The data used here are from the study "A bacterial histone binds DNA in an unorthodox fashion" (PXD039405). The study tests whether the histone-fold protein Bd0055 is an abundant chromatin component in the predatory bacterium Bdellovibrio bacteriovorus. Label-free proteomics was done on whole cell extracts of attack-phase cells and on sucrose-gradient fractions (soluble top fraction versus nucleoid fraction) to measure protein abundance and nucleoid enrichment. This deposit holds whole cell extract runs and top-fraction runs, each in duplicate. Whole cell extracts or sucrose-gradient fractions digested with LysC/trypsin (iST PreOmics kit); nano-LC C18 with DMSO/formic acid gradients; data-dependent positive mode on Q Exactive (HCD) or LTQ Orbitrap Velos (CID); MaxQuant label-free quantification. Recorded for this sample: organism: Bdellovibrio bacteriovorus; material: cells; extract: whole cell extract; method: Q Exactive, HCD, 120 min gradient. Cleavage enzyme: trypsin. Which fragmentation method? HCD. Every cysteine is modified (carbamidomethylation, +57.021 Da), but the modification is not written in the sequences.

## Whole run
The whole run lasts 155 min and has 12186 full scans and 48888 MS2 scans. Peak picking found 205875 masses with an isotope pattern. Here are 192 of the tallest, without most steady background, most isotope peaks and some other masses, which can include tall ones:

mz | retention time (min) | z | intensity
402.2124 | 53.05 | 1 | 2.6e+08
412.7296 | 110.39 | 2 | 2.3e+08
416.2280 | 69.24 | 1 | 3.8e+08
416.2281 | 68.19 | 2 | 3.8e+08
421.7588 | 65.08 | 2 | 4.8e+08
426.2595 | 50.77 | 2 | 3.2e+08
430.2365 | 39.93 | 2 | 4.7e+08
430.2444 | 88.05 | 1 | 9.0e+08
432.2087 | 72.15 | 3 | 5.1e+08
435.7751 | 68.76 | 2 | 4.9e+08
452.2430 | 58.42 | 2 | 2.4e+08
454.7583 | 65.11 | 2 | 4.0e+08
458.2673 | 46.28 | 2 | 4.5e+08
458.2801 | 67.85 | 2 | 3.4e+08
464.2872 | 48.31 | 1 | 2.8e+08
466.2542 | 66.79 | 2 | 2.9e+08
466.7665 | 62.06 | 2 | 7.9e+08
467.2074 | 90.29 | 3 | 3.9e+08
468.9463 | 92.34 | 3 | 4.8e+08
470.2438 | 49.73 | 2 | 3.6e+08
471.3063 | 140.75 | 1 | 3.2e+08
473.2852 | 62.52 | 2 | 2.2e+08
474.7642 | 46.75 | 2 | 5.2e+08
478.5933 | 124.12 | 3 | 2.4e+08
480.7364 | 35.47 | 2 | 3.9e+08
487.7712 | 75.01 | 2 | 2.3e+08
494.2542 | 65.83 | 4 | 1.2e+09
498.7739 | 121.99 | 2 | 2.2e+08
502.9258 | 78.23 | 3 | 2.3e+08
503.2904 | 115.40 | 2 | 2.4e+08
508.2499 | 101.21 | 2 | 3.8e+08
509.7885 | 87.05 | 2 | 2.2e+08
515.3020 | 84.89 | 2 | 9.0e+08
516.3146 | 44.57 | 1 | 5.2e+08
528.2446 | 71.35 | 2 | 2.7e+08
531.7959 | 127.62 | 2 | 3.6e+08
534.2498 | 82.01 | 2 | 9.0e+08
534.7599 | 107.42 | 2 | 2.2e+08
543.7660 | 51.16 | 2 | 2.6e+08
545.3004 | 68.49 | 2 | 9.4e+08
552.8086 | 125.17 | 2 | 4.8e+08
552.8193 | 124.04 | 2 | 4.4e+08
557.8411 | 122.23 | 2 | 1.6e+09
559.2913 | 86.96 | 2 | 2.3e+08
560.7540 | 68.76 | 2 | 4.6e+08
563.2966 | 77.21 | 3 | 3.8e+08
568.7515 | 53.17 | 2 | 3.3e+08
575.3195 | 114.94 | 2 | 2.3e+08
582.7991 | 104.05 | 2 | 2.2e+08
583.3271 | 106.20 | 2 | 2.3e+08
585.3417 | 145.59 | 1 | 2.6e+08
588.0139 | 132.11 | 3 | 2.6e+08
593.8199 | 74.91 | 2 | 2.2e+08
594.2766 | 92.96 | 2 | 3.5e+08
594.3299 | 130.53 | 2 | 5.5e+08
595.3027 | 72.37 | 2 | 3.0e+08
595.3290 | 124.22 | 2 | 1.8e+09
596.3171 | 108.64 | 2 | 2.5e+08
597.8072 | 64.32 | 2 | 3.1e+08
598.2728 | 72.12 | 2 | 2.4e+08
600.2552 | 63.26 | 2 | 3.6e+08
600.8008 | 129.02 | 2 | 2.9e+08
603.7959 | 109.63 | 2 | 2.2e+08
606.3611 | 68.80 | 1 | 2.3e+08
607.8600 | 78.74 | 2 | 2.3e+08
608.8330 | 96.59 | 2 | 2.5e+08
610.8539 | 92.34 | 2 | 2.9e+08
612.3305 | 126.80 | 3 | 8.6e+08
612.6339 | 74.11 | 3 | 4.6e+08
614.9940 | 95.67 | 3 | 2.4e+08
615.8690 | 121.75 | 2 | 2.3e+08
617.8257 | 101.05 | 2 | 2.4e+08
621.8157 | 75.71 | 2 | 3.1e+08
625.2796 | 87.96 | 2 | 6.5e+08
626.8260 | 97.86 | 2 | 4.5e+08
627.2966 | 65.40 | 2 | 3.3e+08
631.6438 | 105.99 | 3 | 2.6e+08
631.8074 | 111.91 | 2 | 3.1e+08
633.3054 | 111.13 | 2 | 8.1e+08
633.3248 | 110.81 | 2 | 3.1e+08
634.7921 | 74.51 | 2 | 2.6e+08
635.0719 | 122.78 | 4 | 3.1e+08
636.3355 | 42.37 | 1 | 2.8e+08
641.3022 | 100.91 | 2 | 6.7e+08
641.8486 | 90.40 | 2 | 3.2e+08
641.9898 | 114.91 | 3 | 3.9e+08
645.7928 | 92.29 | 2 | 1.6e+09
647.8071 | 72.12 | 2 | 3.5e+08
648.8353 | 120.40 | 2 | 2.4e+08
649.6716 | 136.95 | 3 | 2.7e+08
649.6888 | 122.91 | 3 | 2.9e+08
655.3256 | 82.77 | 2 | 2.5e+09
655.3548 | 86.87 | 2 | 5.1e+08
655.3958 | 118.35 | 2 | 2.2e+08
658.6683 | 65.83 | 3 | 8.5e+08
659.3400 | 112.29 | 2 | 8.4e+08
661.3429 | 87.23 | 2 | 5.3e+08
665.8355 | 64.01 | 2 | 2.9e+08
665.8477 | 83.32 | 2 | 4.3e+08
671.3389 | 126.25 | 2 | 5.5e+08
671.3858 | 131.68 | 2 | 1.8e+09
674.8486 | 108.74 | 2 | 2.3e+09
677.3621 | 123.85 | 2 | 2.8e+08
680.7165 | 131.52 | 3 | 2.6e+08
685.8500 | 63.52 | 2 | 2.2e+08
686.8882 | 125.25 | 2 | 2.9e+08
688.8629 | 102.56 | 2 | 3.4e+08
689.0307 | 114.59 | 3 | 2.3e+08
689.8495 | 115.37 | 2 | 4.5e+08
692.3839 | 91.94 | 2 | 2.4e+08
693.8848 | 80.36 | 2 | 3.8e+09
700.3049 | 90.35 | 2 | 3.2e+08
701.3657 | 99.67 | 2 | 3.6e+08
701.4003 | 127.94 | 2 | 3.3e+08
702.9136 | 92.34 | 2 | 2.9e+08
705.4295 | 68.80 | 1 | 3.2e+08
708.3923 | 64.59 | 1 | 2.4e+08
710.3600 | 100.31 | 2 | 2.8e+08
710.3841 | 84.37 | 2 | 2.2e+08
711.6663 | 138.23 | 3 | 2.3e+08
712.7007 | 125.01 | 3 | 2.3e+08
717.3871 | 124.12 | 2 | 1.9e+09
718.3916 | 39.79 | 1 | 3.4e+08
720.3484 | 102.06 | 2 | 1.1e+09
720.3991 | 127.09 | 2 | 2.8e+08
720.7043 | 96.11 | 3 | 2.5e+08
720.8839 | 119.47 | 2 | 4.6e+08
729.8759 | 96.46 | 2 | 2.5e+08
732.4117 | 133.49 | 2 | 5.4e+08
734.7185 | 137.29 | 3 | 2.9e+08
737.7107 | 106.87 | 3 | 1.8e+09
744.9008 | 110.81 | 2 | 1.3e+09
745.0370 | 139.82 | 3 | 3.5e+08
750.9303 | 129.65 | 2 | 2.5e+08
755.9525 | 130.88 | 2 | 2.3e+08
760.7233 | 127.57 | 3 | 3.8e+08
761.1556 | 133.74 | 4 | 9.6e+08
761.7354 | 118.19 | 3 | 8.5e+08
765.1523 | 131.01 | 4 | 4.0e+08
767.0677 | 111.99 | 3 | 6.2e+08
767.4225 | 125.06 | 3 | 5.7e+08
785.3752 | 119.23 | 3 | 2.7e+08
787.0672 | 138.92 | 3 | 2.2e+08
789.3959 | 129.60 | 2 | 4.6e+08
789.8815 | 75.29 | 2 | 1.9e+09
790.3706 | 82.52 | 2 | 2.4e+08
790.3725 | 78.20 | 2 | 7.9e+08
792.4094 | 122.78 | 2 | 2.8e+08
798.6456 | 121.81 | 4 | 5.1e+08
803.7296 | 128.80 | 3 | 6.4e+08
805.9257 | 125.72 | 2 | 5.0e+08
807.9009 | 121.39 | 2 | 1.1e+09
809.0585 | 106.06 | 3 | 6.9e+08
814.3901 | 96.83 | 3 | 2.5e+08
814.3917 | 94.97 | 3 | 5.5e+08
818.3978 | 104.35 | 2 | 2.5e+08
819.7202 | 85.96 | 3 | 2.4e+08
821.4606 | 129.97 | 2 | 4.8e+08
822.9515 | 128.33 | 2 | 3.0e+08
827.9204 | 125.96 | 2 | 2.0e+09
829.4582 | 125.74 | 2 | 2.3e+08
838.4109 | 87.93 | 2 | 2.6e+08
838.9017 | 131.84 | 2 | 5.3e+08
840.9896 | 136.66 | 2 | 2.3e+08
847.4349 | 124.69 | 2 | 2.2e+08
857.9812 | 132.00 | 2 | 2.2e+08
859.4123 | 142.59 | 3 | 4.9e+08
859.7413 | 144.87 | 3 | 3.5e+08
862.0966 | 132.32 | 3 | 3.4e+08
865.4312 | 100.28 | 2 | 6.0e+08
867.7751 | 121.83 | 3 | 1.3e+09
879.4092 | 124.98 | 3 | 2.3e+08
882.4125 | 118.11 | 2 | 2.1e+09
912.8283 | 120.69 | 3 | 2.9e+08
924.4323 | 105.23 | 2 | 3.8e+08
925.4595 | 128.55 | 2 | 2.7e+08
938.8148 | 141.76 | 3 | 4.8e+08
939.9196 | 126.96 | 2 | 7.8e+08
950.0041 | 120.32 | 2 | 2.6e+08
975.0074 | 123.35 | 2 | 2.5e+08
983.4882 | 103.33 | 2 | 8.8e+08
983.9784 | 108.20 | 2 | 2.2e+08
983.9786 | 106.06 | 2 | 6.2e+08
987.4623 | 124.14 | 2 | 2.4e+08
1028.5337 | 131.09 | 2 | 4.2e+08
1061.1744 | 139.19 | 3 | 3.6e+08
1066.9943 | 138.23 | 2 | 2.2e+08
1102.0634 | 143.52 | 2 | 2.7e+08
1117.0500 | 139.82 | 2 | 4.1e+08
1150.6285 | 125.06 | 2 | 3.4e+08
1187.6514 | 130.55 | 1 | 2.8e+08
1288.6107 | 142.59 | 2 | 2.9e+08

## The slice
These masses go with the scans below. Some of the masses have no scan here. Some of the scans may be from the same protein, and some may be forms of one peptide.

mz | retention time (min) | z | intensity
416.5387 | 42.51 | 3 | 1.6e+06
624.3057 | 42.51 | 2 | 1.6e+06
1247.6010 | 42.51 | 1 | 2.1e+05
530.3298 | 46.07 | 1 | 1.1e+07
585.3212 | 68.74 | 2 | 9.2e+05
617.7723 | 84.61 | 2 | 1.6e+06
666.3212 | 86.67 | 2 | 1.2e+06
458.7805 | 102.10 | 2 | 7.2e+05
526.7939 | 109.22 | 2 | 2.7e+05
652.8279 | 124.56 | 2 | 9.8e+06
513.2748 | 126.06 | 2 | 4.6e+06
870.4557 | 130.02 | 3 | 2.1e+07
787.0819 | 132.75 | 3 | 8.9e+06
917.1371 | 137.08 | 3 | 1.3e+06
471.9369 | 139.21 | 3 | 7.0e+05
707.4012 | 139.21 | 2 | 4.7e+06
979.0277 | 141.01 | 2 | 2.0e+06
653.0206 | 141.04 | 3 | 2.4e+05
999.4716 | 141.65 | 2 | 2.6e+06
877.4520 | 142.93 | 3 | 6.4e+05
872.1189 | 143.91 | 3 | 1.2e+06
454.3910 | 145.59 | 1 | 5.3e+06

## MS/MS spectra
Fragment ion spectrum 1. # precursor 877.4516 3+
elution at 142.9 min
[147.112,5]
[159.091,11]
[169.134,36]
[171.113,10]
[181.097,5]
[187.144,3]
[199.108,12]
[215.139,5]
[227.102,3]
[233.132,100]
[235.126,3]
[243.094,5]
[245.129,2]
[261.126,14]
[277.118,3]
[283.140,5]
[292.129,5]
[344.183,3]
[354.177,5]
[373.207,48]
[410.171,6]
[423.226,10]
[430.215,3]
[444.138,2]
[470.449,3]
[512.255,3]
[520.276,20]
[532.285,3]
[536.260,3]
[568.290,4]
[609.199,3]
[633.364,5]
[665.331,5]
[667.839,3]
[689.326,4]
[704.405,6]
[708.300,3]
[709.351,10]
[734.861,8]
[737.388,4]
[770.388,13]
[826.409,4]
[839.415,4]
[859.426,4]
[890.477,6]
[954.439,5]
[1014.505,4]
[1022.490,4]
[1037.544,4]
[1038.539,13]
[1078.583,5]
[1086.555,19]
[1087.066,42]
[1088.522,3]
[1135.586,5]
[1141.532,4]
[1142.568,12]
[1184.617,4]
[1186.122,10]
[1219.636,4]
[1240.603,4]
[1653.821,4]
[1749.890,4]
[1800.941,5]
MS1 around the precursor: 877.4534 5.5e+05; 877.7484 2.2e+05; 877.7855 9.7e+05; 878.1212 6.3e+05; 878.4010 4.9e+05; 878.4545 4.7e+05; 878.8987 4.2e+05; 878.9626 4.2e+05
Fragment assignments: 147.112 = y1 | 373.207 = y3 | 520.276 = y4 | 633.364 = y5 | 890.477 = y7 | 1037.544 = y8 | 1749.890 = y14 | 1086.555 = y18 2+ | 261.126 = b2 | 233.132 = a2 | 171.113 = internal LG | 181.097 = internal PT-H2O | 199.108 = internal PT | 227.102 = internal PE | 245.129 = internal FP | 423.226 = internal PPLD | 689.326 = internal PPLDHE | 159.091 = Imm-W | 1087.066 = y18 2+ isotope
Peptide matches:
1) M[Oxidation]LPTPPLDHELGYLFWALFPEK (0.90)
Protein: Recombinase (Bd2271, Q6MKV6)

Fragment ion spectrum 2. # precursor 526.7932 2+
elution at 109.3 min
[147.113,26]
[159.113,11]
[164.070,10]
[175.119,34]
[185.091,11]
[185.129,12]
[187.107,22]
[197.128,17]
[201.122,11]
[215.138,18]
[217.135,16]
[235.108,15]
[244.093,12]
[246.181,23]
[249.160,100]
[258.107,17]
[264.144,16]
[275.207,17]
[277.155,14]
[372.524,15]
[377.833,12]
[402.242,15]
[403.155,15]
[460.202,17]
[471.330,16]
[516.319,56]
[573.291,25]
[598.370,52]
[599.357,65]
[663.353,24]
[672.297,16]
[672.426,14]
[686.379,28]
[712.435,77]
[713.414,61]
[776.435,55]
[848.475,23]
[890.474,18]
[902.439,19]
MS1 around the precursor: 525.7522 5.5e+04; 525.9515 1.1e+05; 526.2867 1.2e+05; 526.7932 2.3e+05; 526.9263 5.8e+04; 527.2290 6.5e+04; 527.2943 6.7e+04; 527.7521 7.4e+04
Fragment assignments: 175.119 = y1 | 516.319 = y4 | 663.353 = y5 | 776.435 = y6 | 277.155 = b2 | 599.357 = y5-CH4SO | 712.435 = y6-CH4SO | 249.160 = a2
Peptide matches:
1) YLLM[Oxidation]VLER (0.70)
Protein: Recombinase (Bd2271, Q6MKV6), if the peptide is right

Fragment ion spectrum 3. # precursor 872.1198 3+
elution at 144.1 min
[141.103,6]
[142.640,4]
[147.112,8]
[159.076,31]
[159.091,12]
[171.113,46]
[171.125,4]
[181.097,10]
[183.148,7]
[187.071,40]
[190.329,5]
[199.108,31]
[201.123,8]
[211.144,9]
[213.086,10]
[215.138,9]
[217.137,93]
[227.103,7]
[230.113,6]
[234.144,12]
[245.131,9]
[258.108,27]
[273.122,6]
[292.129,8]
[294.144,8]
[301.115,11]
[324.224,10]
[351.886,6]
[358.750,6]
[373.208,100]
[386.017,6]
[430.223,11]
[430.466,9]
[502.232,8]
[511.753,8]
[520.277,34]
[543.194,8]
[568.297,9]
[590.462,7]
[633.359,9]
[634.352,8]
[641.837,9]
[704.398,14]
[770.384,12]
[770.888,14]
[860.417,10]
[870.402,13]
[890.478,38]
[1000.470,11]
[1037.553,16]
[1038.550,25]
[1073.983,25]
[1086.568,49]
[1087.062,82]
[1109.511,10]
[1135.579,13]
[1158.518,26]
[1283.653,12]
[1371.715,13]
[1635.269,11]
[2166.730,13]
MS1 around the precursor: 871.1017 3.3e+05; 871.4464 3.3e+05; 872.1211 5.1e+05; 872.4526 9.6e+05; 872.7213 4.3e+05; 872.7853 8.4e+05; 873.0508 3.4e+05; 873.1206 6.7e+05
Relative to scan 1, the neutral mass is about 16.00 Da lighter. Recurring here: that scan's y1, y3, y4, y5, y7, y8 and y18 2+. Shifted by that mass: scan 1's b2 to 245.131.
Fragment assignments: 147.112 = y1 | 373.208 = y3 | 520.277 = y4 | 633.359 = y5 | 704.398 = y6 | 890.478 = y7 | 1037.553 = y8 | 1086.568 = y18 2+ | 245.131 = b2 | 1283.653 = b12-H2O | 217.137 = a2 | 159.091 = Imm-W | 1087.062 = y18 2+ isotope
Peptide matches:
1) MLPTPPLDHELGYLFWALFPEK (0.90)
Protein: Recombinase (Bd2271, Q6MKV6)

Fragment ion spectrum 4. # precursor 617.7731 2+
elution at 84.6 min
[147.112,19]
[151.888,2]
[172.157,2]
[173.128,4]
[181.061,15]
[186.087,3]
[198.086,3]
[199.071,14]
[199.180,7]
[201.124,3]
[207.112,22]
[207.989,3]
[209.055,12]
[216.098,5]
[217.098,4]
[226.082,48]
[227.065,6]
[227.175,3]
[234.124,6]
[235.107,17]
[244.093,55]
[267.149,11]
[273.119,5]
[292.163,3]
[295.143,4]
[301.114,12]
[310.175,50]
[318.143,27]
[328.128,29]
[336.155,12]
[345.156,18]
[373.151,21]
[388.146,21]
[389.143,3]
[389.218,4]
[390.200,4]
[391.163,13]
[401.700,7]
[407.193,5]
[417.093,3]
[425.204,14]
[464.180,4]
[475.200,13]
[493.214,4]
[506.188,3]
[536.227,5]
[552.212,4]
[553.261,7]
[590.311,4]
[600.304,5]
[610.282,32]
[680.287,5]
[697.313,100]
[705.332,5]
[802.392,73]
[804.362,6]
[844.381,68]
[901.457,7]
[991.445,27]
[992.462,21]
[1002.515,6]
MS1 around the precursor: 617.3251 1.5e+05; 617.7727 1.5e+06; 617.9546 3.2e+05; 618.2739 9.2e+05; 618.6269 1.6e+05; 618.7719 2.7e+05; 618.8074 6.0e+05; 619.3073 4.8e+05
Fragment assignments: 147.112 = y1 | 310.175 = y2 | 425.204 = y3 | 553.261 = y4 | 610.282 = y5 | 697.313 = y6 | 844.381 = y7 | 991.445 = y8 | 244.093 = b2 | 391.163 = b3 | 292.163 = y2-H2O | 407.193 = y3-H2O | 680.287 = y6-NH3 | 226.082 = b2-H2O | 227.065 = b2-NH3 | 373.151 = b3-H2O | 216.098 = a2 | 186.087 = internal GQ | 207.112 = internal FS-CO | 217.098 = internal FS-H2O | 235.107 = internal FS | 267.149 = internal FF-CO | 273.119 = internal SGQ | 295.143 = internal FF | 301.114 = internal GQD | 388.146 = internal SGQD
Peptide matches:
1) ENFFSGQDYK (0.99)
Protein: TIGR04552 family protein (Bd1843, Q6MM05)

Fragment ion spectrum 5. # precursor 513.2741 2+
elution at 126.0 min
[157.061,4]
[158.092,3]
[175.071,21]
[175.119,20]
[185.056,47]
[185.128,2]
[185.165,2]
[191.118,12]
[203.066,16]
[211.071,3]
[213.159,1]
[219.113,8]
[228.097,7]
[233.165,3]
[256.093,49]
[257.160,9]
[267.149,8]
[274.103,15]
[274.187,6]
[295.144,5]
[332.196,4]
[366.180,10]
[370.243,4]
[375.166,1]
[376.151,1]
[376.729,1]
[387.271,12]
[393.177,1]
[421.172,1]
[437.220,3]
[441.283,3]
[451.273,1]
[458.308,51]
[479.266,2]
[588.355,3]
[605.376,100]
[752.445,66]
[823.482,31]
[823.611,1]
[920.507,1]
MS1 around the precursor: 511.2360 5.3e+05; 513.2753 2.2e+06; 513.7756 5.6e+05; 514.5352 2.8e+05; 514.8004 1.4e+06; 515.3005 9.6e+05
Fragment assignments: 175.119 = y1 | 274.187 = y2 | 387.271 = y3 | 458.308 = y4 | 605.376 = y5 | 752.445 = y6 | 376.729 = y6 2+ | 823.482 = y7 | 203.066 = b2 | 274.103 = b3 | 421.172 = b4 | 158.092 = y1-NH3 | 257.160 = y2-NH3 | 370.243 = y3-NH3 | 441.283 = y4-NH3 | 588.355 = y5-NH3 | 185.056 = b2-H2O | 256.093 = b3-H2O | 175.071 = a2 | 393.177 = a4 | 185.128 = internal AL | 185.165 = internal LV-CO | 191.118 = internal AF-CO | 213.159 = internal LV | 219.113 = internal AF | 267.149 = internal FF-CO | 295.144 = internal FF | 332.196 = internal FAL | 366.180 = internal AFF | 437.220 = internal AFFA | 479.266 = internal FFAL
Peptide matches:
1) DSAFFALVR (0.99)
Protein: Recombinase (Bd2271, Q6MKV6)

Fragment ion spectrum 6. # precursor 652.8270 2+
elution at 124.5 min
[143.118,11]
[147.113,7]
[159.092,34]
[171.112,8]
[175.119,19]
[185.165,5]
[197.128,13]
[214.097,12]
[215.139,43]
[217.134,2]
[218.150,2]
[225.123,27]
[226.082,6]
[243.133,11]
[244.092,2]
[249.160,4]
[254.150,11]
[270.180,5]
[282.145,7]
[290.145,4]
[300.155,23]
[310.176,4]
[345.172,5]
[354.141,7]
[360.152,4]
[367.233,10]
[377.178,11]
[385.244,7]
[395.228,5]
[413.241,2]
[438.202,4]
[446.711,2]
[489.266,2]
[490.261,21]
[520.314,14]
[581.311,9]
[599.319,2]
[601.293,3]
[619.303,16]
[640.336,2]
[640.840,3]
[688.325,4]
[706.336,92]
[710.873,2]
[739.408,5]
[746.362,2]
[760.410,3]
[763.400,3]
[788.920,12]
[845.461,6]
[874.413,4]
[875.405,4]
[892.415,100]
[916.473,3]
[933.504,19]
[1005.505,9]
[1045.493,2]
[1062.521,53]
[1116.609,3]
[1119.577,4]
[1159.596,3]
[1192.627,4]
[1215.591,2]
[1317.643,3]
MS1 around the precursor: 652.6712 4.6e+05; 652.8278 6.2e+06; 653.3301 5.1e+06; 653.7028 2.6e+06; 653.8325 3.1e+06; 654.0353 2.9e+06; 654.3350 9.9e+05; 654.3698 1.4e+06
Fragment assignments: 175.119 = y1 | 290.145 = y2 | 377.178 = y3 | 490.261 = y4 | 619.303 = y5 | 706.336 = y6 | 892.415 = y7 | 446.711 = y7 2+ | 1005.505 = y8 | 1062.521 = y9 | 243.133 = b2 | 300.155 = b3 | 413.241 = b4 | 599.319 = b5 | 360.152 = y3-NH3 | 601.293 = y5-H2O | 688.325 = y6-H2O | 438.202 = y7-NH3 2+ | 1045.493 = y9-NH3 | 225.123 = b2-H2O | 282.145 = b3-H2O | 395.228 = b4-H2O | 581.311 = b5-H2O | 215.139 = a2 | 385.244 = a4 | 143.118 = internal LG-CO | 171.112 = internal LG | 159.092 = Imm-W
Peptide matches:
1) ELGLWSELSDR (0.99)
Protein: Recombinase (Bd2271, Q6MKV6)
Likely also present: WWGLNEPLYK (2+, m/z 653.34): 147.113 = y1 | 310.176 = y2 | 520.314 = y4 | 763.400 = y6 | 933.504 = y8 | 1119.577 = y9

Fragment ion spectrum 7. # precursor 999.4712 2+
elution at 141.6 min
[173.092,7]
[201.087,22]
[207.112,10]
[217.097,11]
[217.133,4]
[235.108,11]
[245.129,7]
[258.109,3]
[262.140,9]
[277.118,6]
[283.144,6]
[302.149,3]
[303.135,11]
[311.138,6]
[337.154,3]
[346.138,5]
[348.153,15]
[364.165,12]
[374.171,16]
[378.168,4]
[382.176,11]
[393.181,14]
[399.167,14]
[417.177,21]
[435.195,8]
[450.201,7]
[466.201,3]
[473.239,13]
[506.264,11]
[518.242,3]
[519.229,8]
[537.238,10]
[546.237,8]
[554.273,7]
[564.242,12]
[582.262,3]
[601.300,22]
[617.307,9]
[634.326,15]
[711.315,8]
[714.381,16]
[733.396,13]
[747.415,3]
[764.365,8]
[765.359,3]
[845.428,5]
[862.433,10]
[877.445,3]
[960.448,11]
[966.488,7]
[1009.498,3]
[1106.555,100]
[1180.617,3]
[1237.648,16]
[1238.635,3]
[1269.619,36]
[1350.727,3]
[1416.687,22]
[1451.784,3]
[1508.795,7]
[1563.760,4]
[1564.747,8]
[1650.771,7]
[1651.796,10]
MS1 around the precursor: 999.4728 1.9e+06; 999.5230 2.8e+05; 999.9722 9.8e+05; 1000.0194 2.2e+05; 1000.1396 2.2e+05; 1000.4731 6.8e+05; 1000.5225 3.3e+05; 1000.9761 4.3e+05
Fragment assignments: 262.140 = y2 | 393.181 = y3 | 506.264 = y4 | 634.326 = y5 | 733.396 = y6 | 862.433 = y7 | 1009.498 = y8 | 1106.555 = y9 | 1269.619 = y10 | 1416.687 = y11 | 1563.760 = y12 | 1650.771 = y13 | 201.087 = b2 | 348.153 = b3 | 582.262 = b5 | 417.177 = b4-H2O | 564.242 = b5-H2O | 711.315 = b6-H2O | 173.092 = a2 | 207.112 = internal FS-CO | 217.097 = internal FS-H2O | 217.133 = internal PF-CO | 235.108 = internal FS | 245.129 = internal PF | 277.118 = internal FE | 283.144 = internal FY-CO | 311.138 = internal FY | 364.165 = internal FSF-H2O | 374.171 = internal PFE | 382.176 = internal FSF | 473.239 = internal PFEV | 537.238 = internal YPFE | 601.300 = internal PFEVQ | 714.381 = internal PFEVQI
Peptide matches:
1) EAFSFFYPFEVQIMDK (0.99)
Protein: TIGR04552 family protein (Bd1843, Q6MM05)
Likely also present: VDYLGTIGTIVEISEAYR (2+, m/z 1000.02): 378.168 = b3 | 966.488 = y8 | 1180.617 = y10 | 1237.648 = y11 | 1350.727 = y12 | 1508.795 = y14

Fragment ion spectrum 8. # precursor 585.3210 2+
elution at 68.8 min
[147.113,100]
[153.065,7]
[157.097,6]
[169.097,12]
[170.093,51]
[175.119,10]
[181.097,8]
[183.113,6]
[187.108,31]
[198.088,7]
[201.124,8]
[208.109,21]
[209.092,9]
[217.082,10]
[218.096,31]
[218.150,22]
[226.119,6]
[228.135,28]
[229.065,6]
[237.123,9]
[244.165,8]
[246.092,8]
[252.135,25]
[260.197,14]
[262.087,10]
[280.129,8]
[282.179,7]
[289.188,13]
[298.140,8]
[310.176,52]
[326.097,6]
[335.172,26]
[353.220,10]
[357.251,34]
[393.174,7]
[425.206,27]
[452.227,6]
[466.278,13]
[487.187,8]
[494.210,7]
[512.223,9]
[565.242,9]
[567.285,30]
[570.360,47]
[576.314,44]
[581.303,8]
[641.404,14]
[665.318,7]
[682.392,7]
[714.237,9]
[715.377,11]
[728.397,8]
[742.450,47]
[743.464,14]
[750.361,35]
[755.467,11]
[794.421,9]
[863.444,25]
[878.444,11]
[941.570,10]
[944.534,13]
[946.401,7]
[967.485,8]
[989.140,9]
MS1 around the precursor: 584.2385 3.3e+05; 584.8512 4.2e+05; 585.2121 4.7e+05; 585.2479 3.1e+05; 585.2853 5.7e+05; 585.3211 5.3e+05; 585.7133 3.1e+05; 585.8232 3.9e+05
Fragment assignments: 147.113 = y1 | 218.150 = y2 | 289.188 = y3 | 570.360 = y6 | 641.404 = y7 | 742.450 = y8 | 944.534 = y10 | 226.119 = b2 | 201.124 = y2-NH3 | 208.109 = b2-H2O | 209.092 = b2-NH3 | 280.129 = b3-NH3 | 512.223 = b5-NH3 | 750.361 = b8-H2O | 863.444 = b9-H2O | 576.314 = parent-H2O 2+ | 353.220 = internal APAL
Peptide matches:
1) QPAMTAPALAAK (0.99)
Protein: Recombinase (Bd2271, Q6MKV6)

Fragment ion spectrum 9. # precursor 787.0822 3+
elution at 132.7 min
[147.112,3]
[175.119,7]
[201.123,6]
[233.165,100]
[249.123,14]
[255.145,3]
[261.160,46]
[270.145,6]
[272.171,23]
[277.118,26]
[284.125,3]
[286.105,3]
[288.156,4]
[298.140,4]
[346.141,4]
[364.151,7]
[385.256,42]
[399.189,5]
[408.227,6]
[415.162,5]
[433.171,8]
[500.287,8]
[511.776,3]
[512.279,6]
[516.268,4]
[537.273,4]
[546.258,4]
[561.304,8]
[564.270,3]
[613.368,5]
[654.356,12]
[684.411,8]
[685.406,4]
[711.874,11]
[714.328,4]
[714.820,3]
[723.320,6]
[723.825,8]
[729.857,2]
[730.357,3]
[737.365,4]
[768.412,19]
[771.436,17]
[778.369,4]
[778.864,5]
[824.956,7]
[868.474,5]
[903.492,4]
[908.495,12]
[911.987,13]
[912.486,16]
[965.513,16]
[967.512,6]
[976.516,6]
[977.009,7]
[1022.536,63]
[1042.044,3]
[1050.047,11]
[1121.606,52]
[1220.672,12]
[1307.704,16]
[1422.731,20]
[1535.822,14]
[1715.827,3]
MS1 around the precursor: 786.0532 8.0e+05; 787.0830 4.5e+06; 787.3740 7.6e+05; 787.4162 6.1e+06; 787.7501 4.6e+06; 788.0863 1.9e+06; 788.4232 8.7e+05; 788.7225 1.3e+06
Fragment assignments: 175.119 = y1 | 272.171 = y2 | 385.256 = y3 | 500.287 = y4 | 613.368 = y5 | 684.411 = y6 | 771.436 = y7 | 908.495 = y8 | 965.513 = y9 | 1022.536 = y10 | 511.776 = y10 2+ | 1121.606 = y11 | 561.304 = y11 2+ | 1220.672 = y12 | 1307.704 = y13 | 654.356 = y13 2+ | 1422.731 = y14 | 711.874 = y14 2+ | 1535.822 = y15 | 768.412 = y15 2+ | 824.956 = y16 2+ | 868.474 = y17 2+ | 911.987 = y18 2+ | 976.516 = y19 2+ | 1050.047 = y20 2+ | 261.160 = b2 | 408.227 = b3 | 537.273 = b4 | 255.145 = y2-NH3 | 967.512 = y19-H2O 2+ | 233.165 = a2 | 201.123 = internal SI | 249.123 = internal FE-CO | 270.145 = internal SSI-H2O | 277.118 = internal FE | 288.156 = internal SSI | 346.141 = internal FES-H2O | 364.151 = internal FES | 912.486 = y18 2+ isotope
Peptide matches:
1) FIFESSILDSVVGGHSAIDIPR (0.99)
Protein: TIGR04552 family protein (Bd1843, Q6MM05)

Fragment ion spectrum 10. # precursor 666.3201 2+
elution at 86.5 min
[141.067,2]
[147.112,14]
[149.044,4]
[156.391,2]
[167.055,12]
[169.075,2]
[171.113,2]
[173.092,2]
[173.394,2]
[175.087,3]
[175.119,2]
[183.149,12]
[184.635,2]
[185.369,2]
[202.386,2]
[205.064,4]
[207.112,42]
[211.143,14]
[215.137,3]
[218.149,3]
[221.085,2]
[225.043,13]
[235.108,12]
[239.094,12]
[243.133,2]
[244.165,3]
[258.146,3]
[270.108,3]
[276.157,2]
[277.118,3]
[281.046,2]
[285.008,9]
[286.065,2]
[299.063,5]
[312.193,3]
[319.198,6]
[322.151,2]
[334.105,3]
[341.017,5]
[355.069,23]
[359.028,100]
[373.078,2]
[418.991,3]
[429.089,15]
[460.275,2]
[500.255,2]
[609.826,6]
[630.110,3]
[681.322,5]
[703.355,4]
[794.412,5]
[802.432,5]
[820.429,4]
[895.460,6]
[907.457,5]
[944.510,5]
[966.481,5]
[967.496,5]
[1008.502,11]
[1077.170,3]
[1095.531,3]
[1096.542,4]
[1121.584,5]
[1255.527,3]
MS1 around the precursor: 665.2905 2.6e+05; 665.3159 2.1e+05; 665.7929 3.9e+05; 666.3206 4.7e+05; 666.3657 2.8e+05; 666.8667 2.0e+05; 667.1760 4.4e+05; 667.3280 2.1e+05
Fragment assignments: none made
Peptide matches: not identified

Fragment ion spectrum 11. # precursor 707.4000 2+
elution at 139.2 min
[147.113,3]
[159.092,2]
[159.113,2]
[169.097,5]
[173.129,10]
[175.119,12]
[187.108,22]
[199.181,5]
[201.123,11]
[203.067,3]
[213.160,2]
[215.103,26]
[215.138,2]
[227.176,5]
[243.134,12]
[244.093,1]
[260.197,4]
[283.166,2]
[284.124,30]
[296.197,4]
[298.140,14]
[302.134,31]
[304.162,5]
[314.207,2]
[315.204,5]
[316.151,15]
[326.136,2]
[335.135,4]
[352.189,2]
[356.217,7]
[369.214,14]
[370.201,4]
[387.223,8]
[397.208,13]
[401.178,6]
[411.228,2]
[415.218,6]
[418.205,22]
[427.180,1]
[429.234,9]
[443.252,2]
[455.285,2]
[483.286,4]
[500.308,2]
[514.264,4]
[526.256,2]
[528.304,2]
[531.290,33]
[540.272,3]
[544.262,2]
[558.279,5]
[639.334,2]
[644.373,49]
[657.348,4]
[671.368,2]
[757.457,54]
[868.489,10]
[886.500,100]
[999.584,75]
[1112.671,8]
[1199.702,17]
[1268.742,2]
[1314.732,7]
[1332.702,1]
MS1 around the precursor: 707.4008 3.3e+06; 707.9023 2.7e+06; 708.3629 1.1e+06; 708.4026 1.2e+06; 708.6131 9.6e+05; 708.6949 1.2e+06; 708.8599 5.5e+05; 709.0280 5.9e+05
Fragment assignments: 175.119 = y1 | 304.162 = y2 | 418.205 = y3 | 531.290 = y4 | 644.373 = y5 | 757.457 = y6 | 886.500 = y7 | 999.584 = y8 | 1112.671 = y9 | 1199.702 = y10 | 1314.732 = y11 | 215.103 = b2 | 302.134 = b3 | 415.218 = b4 | 528.304 = b5 | 657.348 = b6 | 401.178 = y3-NH3 | 514.264 = y4-NH3 | 868.489 = y7-H2O | 284.124 = b3-H2O | 397.208 = b4-H2O | 639.334 = b6-H2O | 187.108 = a2 | 387.223 = a4 | 500.308 = a5 | 173.129 = internal SL-CO | 199.181 = internal LL-CO | 201.123 = internal SL | 203.067 = internal DS | 215.138 = internal LE-CO | 227.176 = internal LL | 243.134 = internal LE | 244.093 = internal NE | 296.197 = internal SLL-H2O | 298.140 = internal DSL-H2O | 314.207 = internal SLL | 316.151 = internal DSL | 356.217 = internal LLE | 429.234 = internal DSLL | 443.252 = internal SLLE
Peptide matches:
1) VDSLLEILLNER (0.99)
Protein: Recombinase (Bd2271, Q6MKV6)

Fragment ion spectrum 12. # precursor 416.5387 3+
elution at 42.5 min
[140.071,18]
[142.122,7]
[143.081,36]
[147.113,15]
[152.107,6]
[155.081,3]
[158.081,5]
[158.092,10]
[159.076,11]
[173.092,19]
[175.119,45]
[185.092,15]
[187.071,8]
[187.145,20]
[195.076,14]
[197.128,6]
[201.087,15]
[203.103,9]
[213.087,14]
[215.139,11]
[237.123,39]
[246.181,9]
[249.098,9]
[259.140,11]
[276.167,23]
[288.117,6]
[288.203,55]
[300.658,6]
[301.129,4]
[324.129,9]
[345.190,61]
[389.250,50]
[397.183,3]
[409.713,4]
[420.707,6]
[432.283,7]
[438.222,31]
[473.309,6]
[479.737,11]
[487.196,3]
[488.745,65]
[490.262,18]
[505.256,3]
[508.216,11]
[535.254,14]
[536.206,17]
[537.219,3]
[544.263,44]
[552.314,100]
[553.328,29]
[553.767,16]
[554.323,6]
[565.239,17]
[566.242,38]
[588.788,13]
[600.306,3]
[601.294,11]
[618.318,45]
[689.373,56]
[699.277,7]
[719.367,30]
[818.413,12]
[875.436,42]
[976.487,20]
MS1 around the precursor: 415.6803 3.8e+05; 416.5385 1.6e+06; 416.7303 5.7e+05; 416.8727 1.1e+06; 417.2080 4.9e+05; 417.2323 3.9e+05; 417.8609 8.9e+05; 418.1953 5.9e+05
Fragment assignments: 175.119 = y1 | 276.167 = y2 | 389.250 = y3 | 552.314 = y4 | 689.373 = y5 | 345.190 = y5 2+ | 818.413 = y6 | 409.713 = y6 2+ | 875.436 = y7 | 438.222 = y7 2+ | 976.487 = y8 | 488.745 = y8 2+ | 588.788 = y10 2+ | 143.081 = b2 | 158.092 = y1-NH3 | 259.140 = y2-NH3 | 479.737 = y8-H2O 2+ | 544.263 = y9-H2O 2+ | 159.076 = internal TG | 173.092 = internal AE-CO | 187.071 = internal GE | 187.145 = internal IT-CO | 197.128 = internal IT-H2O | 201.087 = internal AE | 215.139 = internal IT | 288.117 = internal ETG | 301.129 = internal HY | 324.129 = internal GEH | 487.196 = internal GEHY
Peptide matches:
1) AAETGEHYITR (0.99)
Protein: Recombinase (Bd2271, Q6MKV6)

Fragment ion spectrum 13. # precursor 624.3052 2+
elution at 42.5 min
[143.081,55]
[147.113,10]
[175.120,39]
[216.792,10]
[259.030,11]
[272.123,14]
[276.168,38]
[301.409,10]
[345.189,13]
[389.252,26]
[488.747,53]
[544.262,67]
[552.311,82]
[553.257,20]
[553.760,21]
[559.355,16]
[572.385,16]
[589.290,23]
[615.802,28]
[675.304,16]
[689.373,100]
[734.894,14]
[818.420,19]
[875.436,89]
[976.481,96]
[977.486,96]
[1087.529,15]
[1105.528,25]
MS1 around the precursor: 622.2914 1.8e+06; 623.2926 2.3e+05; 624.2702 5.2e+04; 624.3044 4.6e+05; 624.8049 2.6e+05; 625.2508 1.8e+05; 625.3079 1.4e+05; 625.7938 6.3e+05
The same neutral mass as scan 12, at another charge and at about the same time. The peaks in common include that scan's y3, y4, y5, y5 2+, y6, y7, y8 and y8 2+.
Fragment assignments: 175.120 = y1 | 276.168 = y2 | 389.252 = y3 | 552.311 = y4 | 689.373 = y5 | 345.189 = y5 2+ | 818.420 = y6 | 875.436 = y7 | 976.481 = y8 | 488.747 = y8 2+ | 1105.528 = y9 | 553.257 = y9 2+ | 143.081 = b2 | 272.123 = b3 | 1087.529 = y9-H2O | 544.262 = y9-H2O 2+ | 615.802 = parent-NH3 2+ | 553.760 = y9 2+ isotope | 977.486 = y8 isotope
Peptide matches:
1) AAETGEHYITR (0.99)
Protein: Recombinase (Bd2271, Q6MKV6)

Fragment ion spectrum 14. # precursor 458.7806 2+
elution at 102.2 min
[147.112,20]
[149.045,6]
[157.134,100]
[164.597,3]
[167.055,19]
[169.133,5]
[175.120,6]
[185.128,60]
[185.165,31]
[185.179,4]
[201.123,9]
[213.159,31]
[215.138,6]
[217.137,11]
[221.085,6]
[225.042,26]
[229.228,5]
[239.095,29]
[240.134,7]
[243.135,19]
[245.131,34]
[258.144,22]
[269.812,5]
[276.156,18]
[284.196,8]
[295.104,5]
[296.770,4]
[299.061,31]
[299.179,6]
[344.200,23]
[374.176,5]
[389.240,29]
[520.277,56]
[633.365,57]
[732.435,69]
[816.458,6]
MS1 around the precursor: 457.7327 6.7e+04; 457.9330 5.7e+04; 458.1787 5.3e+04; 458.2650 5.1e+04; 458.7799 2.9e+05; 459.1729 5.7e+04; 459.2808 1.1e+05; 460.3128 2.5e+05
Fragment assignments: 147.112 = y1 | 276.156 = y2 | 389.240 = y3 | 520.277 = y4 | 633.365 = y5 | 732.435 = y6 | 185.128 = b2 | 284.196 = b3 | 258.144 = y2-H2O | 157.134 = a2 | 185.165 = internal LV-CO | 213.159 = internal LV | 215.138 = internal LE-CO | 217.137 = internal LM-CO | 243.135 = internal LE | 245.131 = internal LM | 344.200 = internal VLM | 374.176 = internal MLE
Peptide matches:
1) ALVLMLEK (0.99)
Protein: TIGR04552 family protein (Bd1843, Q6MM05)

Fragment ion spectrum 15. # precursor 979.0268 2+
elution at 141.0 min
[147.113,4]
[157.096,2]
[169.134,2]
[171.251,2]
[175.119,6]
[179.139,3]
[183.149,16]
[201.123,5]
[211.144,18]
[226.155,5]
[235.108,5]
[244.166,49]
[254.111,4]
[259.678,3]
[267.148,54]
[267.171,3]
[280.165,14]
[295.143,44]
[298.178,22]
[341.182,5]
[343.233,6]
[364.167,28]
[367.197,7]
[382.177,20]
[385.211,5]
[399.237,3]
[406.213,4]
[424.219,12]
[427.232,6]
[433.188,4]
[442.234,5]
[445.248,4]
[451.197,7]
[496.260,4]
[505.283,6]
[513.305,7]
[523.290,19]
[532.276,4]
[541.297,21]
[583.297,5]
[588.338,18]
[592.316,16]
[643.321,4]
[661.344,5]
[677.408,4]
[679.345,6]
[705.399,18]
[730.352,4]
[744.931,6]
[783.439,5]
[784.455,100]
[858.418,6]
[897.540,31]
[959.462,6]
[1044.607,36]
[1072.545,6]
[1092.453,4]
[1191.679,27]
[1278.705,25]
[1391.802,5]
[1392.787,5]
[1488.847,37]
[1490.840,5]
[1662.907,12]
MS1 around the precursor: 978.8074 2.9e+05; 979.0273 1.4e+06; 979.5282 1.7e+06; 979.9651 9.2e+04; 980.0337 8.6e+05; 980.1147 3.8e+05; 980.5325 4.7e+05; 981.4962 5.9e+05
Fragment assignments: 147.113 = y1 | 244.166 = y2 | 343.233 = y3 | 588.338 = y6 | 784.455 = y8 | 897.540 = y9 | 1044.607 = y10 | 1191.679 = y11 | 1278.705 = y12 | 1391.802 = y13 | 1488.847 = y14 | 744.931 = y14 2+ | 1662.907 = y16 | 295.143 = b2 | 382.177 = b3 | 679.345 = b6 | 226.155 = y2-H2O | 513.305 = y5-H2O | 364.167 = b3-H2O | 451.197 = b4-H2O | 267.148 = a2 | 157.096 = internal VG | 183.149 = internal PL-CO | 201.123 = internal LS | 211.144 = internal PL | 235.108 = internal FS | 280.165 = internal SPL-H2O | 298.178 = internal SPL | 341.182 = internal PVGS | 385.211 = internal SSPL | 505.283 = internal FFLP | 541.297 = internal PVGSTV | 592.316 = internal PLSFF | 705.399 = internal PLSFFL
Peptide matches:
1) FFSSPLSFFLPVGSTVPK (0.99)
Protein: Recombinase (Bd2271, Q6MKV6)

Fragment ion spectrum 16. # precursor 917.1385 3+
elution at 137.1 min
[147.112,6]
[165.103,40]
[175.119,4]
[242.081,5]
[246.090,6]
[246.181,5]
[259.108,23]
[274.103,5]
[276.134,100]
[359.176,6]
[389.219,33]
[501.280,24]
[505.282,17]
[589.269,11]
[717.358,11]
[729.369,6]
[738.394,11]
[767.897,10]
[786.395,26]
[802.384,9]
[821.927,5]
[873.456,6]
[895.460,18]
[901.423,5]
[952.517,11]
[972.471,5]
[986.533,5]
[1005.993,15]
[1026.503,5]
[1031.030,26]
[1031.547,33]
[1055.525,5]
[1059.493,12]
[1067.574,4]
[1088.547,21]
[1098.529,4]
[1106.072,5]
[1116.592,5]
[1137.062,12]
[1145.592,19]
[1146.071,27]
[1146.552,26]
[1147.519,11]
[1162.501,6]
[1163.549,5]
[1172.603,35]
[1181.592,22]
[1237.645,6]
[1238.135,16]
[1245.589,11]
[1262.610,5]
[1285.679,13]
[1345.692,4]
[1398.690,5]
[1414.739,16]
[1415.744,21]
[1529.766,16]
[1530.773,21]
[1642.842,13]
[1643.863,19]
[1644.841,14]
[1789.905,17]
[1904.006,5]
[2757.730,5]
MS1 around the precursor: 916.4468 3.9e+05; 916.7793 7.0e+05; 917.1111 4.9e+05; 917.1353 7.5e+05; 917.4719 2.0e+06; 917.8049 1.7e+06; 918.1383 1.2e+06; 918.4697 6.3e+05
Fragment assignments: none made
Peptide matches: unknown
Several fragments fit a peptide of similar m/z: NMITGAAQM[Oxidation]DGAILVVSSADGPMPQTR (3+, m/z 916.44): 175.119 = y1 | 246.090 = b2 | 359.176 = b3 | 501.280 = y4 | 729.369 = y6 | 786.395 = y7 | 901.423 = y8 | 1059.493 = y10 | 1245.589 = y12

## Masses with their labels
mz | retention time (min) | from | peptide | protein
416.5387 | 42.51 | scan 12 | AAETGEHYITR | Recombinase (Q6MKV6)
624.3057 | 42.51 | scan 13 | AAETGEHYITR | Recombinase (Q6MKV6)
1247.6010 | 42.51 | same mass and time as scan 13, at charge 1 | AAETGEHYITR | Recombinase (Q6MKV6)
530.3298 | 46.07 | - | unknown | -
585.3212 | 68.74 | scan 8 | QPAMTAPALAAK | Recombinase (Q6MKV6)
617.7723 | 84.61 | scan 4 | ENFFSGQDYK | TIGR04552 family protein (Q6MM05)
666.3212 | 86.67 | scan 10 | unknown | -
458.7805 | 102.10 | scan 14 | ALVLMLEK | TIGR04552 family protein (Q6MM05)
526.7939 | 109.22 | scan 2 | YLLM[Oxidation]VLER (uncertain) | Recombinase (Q6MKV6), if the peptide is right
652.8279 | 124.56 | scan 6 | ELGLWSELSDR | Recombinase (Q6MKV6)
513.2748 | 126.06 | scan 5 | DSAFFALVR | Recombinase (Q6MKV6)
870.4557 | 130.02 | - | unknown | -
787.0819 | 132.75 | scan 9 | FIFESSILDSVVGGHSAIDIPR | TIGR04552 family protein (Q6MM05)
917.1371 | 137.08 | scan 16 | unknown | -
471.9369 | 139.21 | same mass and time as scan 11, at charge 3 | VDSLLEILLNER | Recombinase (Q6MKV6)
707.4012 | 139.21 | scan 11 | VDSLLEILLNER | Recombinase (Q6MKV6)
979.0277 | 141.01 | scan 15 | FFSSPLSFFLPVGSTVPK | Recombinase (Q6MKV6)
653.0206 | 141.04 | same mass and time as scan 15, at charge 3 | FFSSPLSFFLPVGSTVPK | Recombinase (Q6MKV6)
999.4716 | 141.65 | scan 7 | EAFSFFYPFEVQIMDK | TIGR04552 family protein (Q6MM05)
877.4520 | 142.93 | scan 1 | M[Oxidation]LPTPPLDHELGYLFWALFPEK | Recombinase (Q6MKV6)
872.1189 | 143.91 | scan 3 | MLPTPPLDHELGYLFWALFPEK | Recombinase (Q6MKV6)
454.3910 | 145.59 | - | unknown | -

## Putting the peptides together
- Scans 1, 3, 5, 6, 8, 11, 12, 13 and 15: 7 peptides of Recombinase (Bd2271, Q6MKV6). These scans cover residues 116-126, 131-152, 222-230, 295-306, 348-358, 423-434 and 671-688 of its 696 residues. Scan 2 may belong here too.
- Scans 4, 7, 9 and 14: 4 peptides of TIGR04552 family protein (Bd1843, Q6MM05). These scans cover residues 5-26, 62-69, 289-298 and 317-332 of its 365 residues.